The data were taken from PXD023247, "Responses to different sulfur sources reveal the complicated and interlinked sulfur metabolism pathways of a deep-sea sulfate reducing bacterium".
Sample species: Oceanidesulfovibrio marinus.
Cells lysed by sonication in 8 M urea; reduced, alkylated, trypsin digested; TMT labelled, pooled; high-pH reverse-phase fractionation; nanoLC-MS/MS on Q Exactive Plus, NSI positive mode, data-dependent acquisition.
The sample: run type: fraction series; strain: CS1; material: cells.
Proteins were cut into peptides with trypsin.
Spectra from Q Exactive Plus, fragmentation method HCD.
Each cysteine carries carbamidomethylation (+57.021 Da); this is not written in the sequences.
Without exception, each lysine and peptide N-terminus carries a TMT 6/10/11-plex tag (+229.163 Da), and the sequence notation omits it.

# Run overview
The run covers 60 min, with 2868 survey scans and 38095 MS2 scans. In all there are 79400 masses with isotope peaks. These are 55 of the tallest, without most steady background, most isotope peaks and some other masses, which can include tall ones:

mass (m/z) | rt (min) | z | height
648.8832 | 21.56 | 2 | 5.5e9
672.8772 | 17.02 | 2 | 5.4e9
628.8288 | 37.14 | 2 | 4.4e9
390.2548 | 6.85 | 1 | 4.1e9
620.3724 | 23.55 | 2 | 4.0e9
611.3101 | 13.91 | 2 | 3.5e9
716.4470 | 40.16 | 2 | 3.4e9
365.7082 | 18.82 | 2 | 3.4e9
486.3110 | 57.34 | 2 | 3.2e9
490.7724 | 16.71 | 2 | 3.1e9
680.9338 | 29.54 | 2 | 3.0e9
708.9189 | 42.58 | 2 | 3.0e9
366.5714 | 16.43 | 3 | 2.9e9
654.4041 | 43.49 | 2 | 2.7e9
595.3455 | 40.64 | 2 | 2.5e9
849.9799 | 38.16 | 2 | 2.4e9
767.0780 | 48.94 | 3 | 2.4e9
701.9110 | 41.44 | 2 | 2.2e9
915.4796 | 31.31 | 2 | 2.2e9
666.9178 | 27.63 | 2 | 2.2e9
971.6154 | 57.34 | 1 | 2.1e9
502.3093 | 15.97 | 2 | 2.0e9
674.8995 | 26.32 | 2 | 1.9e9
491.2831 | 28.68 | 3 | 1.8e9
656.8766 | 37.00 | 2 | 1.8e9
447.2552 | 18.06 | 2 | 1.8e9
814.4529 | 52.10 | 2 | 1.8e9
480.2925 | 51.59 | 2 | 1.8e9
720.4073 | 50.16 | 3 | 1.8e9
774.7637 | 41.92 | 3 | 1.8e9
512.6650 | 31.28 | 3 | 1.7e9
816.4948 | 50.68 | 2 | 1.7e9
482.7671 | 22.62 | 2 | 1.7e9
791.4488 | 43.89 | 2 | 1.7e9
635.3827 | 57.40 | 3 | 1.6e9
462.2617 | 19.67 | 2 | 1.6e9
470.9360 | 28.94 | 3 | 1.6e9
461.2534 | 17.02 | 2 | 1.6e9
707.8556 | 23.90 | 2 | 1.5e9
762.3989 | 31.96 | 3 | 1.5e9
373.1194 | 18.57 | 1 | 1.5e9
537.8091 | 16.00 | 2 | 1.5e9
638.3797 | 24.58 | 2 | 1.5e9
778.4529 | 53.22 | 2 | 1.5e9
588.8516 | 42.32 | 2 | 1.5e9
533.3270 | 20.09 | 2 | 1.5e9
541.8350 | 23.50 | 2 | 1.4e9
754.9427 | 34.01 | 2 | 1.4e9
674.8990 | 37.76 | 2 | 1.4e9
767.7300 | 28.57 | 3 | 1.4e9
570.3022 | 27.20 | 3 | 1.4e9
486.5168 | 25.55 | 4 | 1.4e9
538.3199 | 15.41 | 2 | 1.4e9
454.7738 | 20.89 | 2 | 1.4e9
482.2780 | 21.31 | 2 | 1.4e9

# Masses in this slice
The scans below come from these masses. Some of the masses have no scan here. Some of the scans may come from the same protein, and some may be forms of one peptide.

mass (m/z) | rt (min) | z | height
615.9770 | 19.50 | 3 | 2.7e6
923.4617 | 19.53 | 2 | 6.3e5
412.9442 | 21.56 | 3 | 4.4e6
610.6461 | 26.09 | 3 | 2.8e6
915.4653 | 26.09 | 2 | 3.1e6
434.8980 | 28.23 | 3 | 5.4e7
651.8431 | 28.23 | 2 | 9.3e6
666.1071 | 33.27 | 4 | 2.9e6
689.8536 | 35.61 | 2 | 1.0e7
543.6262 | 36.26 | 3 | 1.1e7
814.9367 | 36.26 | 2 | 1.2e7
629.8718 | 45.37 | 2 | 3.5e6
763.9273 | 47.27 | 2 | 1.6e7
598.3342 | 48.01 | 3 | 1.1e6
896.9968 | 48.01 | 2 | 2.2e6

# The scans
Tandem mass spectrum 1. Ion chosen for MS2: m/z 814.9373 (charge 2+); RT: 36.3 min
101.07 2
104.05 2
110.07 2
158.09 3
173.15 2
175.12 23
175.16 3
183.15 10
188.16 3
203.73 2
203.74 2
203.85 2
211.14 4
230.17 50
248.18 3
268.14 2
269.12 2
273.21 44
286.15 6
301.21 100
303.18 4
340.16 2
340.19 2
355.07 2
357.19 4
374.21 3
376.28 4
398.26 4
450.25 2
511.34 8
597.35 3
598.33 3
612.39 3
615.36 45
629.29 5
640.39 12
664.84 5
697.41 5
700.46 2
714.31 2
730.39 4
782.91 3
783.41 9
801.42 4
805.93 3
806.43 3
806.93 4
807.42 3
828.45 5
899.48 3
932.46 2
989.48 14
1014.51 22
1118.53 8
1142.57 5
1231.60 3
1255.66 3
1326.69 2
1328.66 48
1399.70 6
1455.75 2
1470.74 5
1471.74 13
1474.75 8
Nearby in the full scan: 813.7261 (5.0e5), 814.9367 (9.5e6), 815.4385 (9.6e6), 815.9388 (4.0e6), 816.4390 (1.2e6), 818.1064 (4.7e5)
Likeliest peptide: APIEGMADQLAQR
How sure: almost certain
Fragment assignments:
* 175.12 = y1
* 303.18 = y2
* 374.21 = y3
* 615.36 = y5
* 730.39 = y6
* 801.42 = y7
* 932.46 = y8
* 989.48 = y9
* 1118.53 = y10
* 1231.60 = y11
* 1328.66 = y12
* 664.84 = y12(2+)
* 301.21 = b1
* 398.26 = b2
* 511.34 = b3
* 640.39 = b4
* 697.41 = b5
* 828.45 = b6
* 899.48 = b7
* 1014.51 = b8
* 1142.57 = b9
* 1255.66 = b10
* 1326.69 = b11
* 158.09 = y1-17
* 286.15 = y2-17
* 357.19 = y3-17
* 598.33 = y5-17
* 783.41 = y7-18
* 273.21 = a1
* 612.39 = a4
* 805.93 = prec-18(2+)
* 806.43 = prec-17(2+)
* 183.15 = int. PI-28
* 211.14 = int. PI
* 340.19 = int. PIE
* 101.07 = Q immonium
* 104.05 = M immonium
* 230.17 = tag ion
* 806.93 = prec-17(2+) isotope

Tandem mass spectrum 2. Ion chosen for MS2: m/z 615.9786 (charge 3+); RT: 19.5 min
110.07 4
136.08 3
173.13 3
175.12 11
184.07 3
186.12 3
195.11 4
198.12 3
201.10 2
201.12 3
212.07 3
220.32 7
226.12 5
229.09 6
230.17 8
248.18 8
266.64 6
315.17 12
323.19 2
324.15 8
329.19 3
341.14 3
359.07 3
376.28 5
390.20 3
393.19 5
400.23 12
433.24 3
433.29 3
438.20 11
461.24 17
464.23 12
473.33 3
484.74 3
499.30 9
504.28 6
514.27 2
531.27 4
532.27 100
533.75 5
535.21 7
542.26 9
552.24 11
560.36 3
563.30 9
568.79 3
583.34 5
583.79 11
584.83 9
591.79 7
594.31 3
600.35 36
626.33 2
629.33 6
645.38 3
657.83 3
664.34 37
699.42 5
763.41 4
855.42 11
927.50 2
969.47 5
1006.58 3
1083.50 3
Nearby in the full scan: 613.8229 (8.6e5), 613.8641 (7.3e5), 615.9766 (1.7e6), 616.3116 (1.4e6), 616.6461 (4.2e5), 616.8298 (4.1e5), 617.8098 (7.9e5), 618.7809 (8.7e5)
Likeliest peptide: CAAPPENNVTVAAM(ox)R
How sure: almost certain
Fragment assignments:
* 175.12 = y1
* 393.19 = y3
* 464.23 = y4
* 563.30 = y5
* 664.34 = y6
* 763.41 = y7
* 657.83 = y12(2+)
* 390.20 = b1
* 461.24 = b2
* 532.27 = b3
* 629.33 = b4
* 855.42 = b6
* 969.47 = b7
* 1083.50 = b8
* 329.19 = y3-64
* 400.23 = y4-64
* 499.30 = y5-64
* 600.35 = y6-64
* 699.42 = y7-64
* 927.50 = y9-64
* 433.24 = a2
* 504.28 = a3
* 173.13 = int. VT-28
* 195.11 = int. PP
* 201.10 = int. NN-28
* 201.12 = int. VT
* 229.09 = int. NN
* 315.17 = int. NVT
* 324.15 = int. PPE
* 341.14 = int. PEN
* 438.20 = int. PPEN
* 552.24 = int. PPENN
* 230.17 = tag ion

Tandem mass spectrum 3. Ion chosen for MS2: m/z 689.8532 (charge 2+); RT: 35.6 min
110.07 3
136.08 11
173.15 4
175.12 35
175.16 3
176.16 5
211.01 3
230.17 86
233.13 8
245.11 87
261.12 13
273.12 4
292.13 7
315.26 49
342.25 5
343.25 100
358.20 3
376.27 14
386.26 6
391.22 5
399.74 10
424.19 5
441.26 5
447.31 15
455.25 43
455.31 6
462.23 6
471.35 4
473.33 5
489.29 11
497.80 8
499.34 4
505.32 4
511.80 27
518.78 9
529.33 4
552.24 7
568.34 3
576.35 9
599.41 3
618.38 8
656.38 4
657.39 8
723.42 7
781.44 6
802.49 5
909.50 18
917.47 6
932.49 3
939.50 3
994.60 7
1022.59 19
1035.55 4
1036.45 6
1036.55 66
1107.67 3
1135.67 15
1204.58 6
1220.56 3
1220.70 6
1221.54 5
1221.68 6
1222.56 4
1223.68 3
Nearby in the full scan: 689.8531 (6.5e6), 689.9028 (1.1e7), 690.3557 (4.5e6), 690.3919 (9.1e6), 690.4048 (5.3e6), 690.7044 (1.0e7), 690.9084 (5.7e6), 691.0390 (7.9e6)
Likeliest peptide: LWQMETADR
How sure: almost certain
Fragment assignments:
* 175.12 = y1
* 462.23 = y4
* 1036.45 = y8
* 343.25 = b1
* 529.33 = b2
* 657.39 = b3
* 917.47 = b5
* 1204.58 = b8
* 273.12 = y2-17
* 315.26 = a1
* 230.17 = tag ion
Looks chimeric with: IPSEFEAK, charge 2, m/z 689.90; its peaks: y1 376.27, y2 447.31, y3 576.35, b4 656.38, y4 723.42, b6 932.49, y6 939.50, y7 1036.55

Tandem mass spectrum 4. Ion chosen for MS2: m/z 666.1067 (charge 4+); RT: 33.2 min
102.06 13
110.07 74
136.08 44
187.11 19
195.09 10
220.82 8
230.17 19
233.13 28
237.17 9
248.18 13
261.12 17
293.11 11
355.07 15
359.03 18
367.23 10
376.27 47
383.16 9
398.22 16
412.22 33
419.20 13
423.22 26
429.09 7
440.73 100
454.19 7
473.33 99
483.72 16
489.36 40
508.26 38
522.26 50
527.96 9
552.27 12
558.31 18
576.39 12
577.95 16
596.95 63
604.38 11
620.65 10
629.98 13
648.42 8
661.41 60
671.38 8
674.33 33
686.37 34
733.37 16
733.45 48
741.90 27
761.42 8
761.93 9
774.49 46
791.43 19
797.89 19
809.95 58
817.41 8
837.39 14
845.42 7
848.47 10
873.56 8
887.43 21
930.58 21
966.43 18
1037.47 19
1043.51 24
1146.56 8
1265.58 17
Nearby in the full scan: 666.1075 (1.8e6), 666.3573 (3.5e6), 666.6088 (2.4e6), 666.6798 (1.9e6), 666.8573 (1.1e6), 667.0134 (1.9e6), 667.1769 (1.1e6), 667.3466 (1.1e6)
Likeliest peptide: AQEQHGYPPIDEHGVIGDLK
How sure: almost certain
Fragment assignments:
* 376.27 = y1
* 489.36 = y2
* 604.38 = y3
* 661.41 = y4
* 774.49 = y5
* 873.56 = y6
* 930.58 = y7
* 761.42 = y12(2+)
* 809.95 = y13(2+)
* 558.31 = b3
* 686.37 = b4
* 412.22 = b5(2+)
* 440.73 = b6(2+)
* 1043.51 = b7
* 522.26 = b7(2+)
* 733.37 = b11(2+)
* 797.89 = b12(2+)
* 577.95 = b13(3+)
* 596.95 = b14(3+)
* 629.98 = b15(3+)
* 195.09 = int. HG
* 233.13 = int. YP-28
* 261.12 = int. YP
* 423.22 = int. PPID
* 552.27 = int. PPIDE
* 102.06 = E immonium
* 110.07 = H immonium
* 136.08 = Y immonium
* 230.17 = tag ion
* 761.93 = y12(2+) isotope
Looks chimeric with: NDSQYEALDPYPK, charge 3, m/z 666.68; its peaks: y2 473.33, b4 674.33, y4 733.45, b5 837.39, y5 848.47, b6 966.43, b7 1037.47, b9 1265.58

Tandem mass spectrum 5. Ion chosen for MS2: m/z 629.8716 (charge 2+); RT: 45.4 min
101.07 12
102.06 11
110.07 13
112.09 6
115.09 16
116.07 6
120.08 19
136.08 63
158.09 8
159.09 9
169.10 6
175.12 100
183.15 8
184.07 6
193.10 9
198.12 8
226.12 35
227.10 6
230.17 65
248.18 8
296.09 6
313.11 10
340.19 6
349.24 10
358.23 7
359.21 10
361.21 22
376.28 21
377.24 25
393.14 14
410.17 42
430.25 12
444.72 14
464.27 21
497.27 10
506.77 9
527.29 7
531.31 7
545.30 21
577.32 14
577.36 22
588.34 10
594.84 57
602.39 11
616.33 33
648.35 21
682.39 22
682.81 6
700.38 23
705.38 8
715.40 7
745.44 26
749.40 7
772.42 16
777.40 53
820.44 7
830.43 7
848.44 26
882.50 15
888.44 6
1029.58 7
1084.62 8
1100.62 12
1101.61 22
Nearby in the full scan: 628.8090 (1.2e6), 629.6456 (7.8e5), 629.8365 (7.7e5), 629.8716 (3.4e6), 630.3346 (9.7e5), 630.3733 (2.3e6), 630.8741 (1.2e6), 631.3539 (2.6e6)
Likeliest peptide: FSLPAPLER
How sure: almost certain
Fragment assignments:
* 175.12 = y1
* 682.39 = y6
* 882.50 = y8
* 377.24 = b1
* 464.27 = b2
* 577.36 = b3
* 745.44 = b5
* 1084.62 = b8
* 158.09 = y1-17
* 497.27 = y4-17
* 349.24 = a1
* 340.19 = int. PLE
* 102.06 = E immonium
* 112.09 = R-17 immonium
* 120.08 = F immonium
* 230.17 = tag ion

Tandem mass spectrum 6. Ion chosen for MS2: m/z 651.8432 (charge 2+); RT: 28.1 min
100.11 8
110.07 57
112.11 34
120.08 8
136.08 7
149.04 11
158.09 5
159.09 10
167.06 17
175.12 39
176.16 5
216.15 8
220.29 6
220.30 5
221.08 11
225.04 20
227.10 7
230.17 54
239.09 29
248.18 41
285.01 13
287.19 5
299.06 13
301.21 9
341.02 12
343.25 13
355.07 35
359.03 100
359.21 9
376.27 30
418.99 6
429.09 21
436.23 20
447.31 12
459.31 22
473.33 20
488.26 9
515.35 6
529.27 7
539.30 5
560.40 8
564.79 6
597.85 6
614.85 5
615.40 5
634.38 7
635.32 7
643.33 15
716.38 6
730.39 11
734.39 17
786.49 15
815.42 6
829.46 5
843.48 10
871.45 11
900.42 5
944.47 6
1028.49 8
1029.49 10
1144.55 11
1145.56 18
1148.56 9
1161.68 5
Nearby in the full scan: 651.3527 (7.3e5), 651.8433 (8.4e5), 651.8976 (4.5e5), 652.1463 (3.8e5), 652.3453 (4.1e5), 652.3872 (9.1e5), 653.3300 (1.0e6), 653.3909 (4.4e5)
Likeliest peptide: EEFVHWAR
How sure: almost certain
Fragment assignments:
* 175.12 = y1
* 815.42 = y6
* 944.47 = y7
* 359.21 = b1
* 488.26 = b2
* 635.32 = b3
* 734.39 = b4
* 871.45 = b5
* 436.23 = b5(2+)
* 529.27 = b6(2+)
* 564.79 = b7(2+)
* 158.09 = y1-17
* 716.38 = b4-18
* 643.33 = prec-17(2+)
* 110.07 = H immonium
* 120.08 = F immonium
* 159.09 = W immonium
* 230.17 = tag ion

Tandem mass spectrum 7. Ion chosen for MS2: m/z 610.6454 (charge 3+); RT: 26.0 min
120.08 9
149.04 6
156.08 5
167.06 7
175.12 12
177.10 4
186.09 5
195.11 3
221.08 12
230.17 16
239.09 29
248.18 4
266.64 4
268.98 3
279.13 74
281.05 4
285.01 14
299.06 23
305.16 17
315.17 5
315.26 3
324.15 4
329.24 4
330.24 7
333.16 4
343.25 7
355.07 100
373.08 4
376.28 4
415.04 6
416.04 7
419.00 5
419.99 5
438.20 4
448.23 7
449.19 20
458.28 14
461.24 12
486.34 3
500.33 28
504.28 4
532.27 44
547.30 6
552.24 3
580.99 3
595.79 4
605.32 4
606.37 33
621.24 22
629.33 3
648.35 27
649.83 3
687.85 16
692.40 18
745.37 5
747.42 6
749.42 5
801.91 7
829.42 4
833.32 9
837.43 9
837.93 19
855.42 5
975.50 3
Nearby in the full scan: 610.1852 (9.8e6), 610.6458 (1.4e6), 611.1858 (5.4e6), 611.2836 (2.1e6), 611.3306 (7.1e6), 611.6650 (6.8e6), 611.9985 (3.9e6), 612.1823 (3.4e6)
Compared with scan 2, this peptide measures about 16.00 Da lighter. The peaks in common include that scan's b2, b3, b4, b6 and y1. Moved by the same mass, divided by the ion's charge: that scan's y4 to 448.23, y5 to 547.30, y6 to 648.35, y7 to 747.42, y12(2+) to 649.83.
Likeliest peptide: CAAPPENNVTVAAMR
How sure: almost certain
Fragment assignments:
* 175.12 = y1
* 448.23 = y4
* 547.30 = y5
* 648.35 = y6
* 747.42 = y7
* 975.50 = y9
* 649.83 = y12(2+)
* 461.24 = b2
* 532.27 = b3
* 629.33 = b4
* 855.42 = b6
* 504.28 = a3
* 230.17 = tag ion

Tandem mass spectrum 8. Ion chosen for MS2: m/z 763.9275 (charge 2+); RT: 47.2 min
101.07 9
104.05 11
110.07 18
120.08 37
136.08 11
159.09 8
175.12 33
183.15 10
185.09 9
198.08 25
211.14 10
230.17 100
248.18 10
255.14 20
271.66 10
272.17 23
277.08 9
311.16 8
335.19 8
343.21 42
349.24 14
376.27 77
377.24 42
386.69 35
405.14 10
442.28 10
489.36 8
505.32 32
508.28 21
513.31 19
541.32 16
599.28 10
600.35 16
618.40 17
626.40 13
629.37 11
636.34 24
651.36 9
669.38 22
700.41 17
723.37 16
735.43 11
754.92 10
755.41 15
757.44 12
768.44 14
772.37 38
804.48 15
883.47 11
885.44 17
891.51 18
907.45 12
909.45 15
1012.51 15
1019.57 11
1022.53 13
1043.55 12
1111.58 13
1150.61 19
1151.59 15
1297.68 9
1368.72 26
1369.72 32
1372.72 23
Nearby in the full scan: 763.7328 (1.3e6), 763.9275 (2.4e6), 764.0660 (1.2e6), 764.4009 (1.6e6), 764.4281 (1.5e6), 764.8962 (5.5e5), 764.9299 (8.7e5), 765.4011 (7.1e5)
Likeliest peptide: FMQSWIEK
How sure: almost certain
Fragment assignments:
* 376.27 = y1
* 505.32 = y2
* 618.40 = y3
* 804.48 = y4
* 891.51 = y5
* 1019.57 = y6
* 1150.61 = y7
* 377.24 = b1
* 508.28 = b2
* 636.34 = b3
* 723.37 = b4
* 909.45 = b5
* 1022.53 = b6
* 349.24 = a1
* 754.92 = prec-18(2+)
* 755.41 = prec-17(2+)
* 101.07 = Q immonium
* 104.05 = M immonium
* 120.08 = F immonium
* 159.09 = W immonium
* 230.17 = tag ion

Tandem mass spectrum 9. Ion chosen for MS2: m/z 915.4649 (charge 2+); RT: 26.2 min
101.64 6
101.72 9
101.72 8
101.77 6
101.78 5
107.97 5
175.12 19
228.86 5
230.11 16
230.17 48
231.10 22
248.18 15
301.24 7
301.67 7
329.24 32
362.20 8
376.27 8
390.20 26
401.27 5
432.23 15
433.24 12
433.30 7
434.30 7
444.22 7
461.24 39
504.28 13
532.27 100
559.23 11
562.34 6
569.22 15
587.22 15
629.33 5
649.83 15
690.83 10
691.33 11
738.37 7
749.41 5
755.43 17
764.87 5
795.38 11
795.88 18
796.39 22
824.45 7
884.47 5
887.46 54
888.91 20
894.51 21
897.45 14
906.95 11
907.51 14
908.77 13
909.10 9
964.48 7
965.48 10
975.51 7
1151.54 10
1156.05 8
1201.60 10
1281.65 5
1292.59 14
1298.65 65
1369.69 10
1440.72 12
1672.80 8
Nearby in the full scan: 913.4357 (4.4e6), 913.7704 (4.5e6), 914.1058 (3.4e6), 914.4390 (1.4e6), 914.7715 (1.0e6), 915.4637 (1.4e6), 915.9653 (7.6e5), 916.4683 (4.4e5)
Same neutral mass as scan 7, in a different charge state and at about the same time. Recurring here: scan 7's b2, b3, b4, y1, y9 and y12(2+).
Likeliest peptide: CAAPPENNVTVAAMR
How sure: highly likely
Fragment assignments:
* 175.12 = y1
* 975.51 = y9
* 1201.60 = y11
* 1298.65 = y12
* 649.83 = y12(2+)
* 1369.69 = y13
* 1440.72 = y14
* 390.20 = b1
* 461.24 = b2
* 532.27 = b3
* 629.33 = b4
* 362.20 = a1
* 433.24 = a2
* 504.28 = a3
* 906.95 = prec-17(2+)
* 230.17 = tag ion

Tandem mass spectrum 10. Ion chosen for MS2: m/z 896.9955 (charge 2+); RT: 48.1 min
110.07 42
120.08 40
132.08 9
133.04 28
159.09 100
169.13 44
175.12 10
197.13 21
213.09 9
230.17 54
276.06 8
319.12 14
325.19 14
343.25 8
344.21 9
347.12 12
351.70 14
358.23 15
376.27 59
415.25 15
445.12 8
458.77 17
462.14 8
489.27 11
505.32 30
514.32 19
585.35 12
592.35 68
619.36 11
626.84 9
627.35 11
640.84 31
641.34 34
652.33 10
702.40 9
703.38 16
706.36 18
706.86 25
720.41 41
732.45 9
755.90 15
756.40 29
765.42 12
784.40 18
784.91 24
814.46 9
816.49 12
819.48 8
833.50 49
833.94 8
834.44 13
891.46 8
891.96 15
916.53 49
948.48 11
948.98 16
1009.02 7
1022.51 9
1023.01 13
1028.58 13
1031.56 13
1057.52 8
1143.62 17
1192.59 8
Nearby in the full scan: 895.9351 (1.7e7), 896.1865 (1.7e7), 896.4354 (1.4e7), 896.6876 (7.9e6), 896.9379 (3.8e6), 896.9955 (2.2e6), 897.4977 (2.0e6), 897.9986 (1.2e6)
Likeliest peptide: QMYLPDTNILISR
How sure: highly likely
Fragment assignments:
* 175.12 = y1
* 816.49 = y7
* 1028.58 = y9
* 358.23 = b1
* 489.27 = b2
* 652.33 = b3
* 765.42 = b4
* 1192.59 = b8
* 230.17 = tag ion
Looks chimeric with: NAVATGATIDHMVGVDNFCWCDPVQSEK, charge 4, m/z 895.69; its peaks: y1 376.27, b2 415.25, y2 505.32, b3 514.32, b4 585.35, y3 592.35, y4 720.41, b7 814.46, y5 819.48, y6 916.53, y7 1031.56, b10 1143.62

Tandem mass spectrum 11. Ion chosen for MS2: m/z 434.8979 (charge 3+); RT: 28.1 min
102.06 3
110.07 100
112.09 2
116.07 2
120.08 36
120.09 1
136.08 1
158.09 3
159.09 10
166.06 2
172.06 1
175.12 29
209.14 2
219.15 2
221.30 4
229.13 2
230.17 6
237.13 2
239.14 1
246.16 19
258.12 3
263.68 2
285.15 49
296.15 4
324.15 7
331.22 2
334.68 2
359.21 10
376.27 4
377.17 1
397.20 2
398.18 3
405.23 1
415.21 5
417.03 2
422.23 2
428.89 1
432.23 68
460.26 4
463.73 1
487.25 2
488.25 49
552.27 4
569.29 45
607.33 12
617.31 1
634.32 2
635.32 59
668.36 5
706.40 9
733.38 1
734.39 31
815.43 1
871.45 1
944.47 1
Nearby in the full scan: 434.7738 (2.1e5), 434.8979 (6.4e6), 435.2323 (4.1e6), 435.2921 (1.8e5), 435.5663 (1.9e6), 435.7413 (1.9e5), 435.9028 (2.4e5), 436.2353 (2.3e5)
The same neutral mass as scan 6, at another charge and at about the same time. Recurring here: that scan's b1, b2, b3, b4, b5, y1, y6 and y7.
Likeliest peptide: EEFVHWAR
How sure: almost certain
Fragment assignments:
* 175.12 = y1
* 246.16 = y2
* 432.23 = y3
* 569.29 = y4
* 285.15 = y4(2+)
* 668.36 = y5
* 334.68 = y5(2+)
* 815.43 = y6
* 944.47 = y7
* 359.21 = b1
* 488.25 = b2
* 635.32 = b3
* 734.39 = b4
* 871.45 = b5
* 158.09 = y1-17
* 229.13 = y2-17
* 415.21 = y3-17
* 552.27 = y4-17
* 463.73 = y7-18(2+)
* 617.31 = b3-18
* 331.22 = a1
* 460.26 = a2
* 607.33 = a3
* 706.40 = a4
* 428.89 = prec-18(3+)
* 209.14 = int. VH-28
* 237.13 = int. VH
* 258.12 = int. WA
* 296.15 = int. HW-28
* 324.15 = int. HW
* 102.06 = E immonium
* 110.07 = H immonium
* 112.09 = R-17 immonium
* 120.08 = F immonium
* 159.09 = W immonium
* 230.17 = tag ion

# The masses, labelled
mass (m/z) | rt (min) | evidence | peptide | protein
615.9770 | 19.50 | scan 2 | CAAPPENNVTVAAM(ox)R | P-type Zn(2+) transporter (A0ABX6NEG3)
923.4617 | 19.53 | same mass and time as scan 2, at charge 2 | CAAPPENNVTVAAM(ox)R | P-type Zn(2+) transporter (A0ABX6NEG3)
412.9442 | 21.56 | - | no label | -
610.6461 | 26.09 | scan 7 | CAAPPENNVTVAAMR | P-type Zn(2+) transporter (A0ABX6NEG3)
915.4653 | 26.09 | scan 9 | CAAPPENNVTVAAMR | P-type Zn(2+) transporter (A0ABX6NEG3)
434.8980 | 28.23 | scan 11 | EEFVHWAR | P-type Zn(2+) transporter (A0ABX6NEG3)
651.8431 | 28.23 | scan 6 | EEFVHWAR | P-type Zn(2+) transporter (A0ABX6NEG3)
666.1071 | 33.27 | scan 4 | AQEQHGYPPIDEHGVIGDLK | Glycoside hydrolase family 15 protein (A0A6P1ZJR6)
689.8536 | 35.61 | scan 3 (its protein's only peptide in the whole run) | LWQMETADR | Heme exporter protein C (A0ABX6NCZ5) (rests on one peptide)
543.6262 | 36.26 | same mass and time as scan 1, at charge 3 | APIEGMADQLAQR | P-type Zn(2+) transporter (A0ABX6NEG3)
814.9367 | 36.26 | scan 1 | APIEGMADQLAQR | P-type Zn(2+) transporter (A0ABX6NEG3)
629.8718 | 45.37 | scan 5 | FSLPAPLER | Glycoside hydrolase family 15 protein (A0A6P1ZJR6)
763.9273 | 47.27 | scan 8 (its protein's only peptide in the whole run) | FMQSWIEK | DedA family protein (A0A6P1ZIN1) (rests on one peptide)
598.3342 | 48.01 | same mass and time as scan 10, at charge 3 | QMYLPDTNILISR | Glycoside hydrolase family 15 protein (A0A6P1ZJR6)
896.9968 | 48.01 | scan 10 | QMYLPDTNILISR | Glycoside hydrolase family 15 protein (A0A6P1ZJR6)

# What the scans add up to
- Scans 1, 2, 6, 7, 9 and 11: 3 peptides of P-type Zn(2+) transporter (E8L03_08685, A0ABX6NEG3). These scans cover residues 40-47, 105-119 and 333-345 of its 730 residues.
- Scans 4, 5 and 10: 3 peptides of Glycoside hydrolase family 15 protein (DQK91_07505, A0A6P1ZJR6). These scans cover residues 2-21, 71-83 and 433-441 of its 621 residues.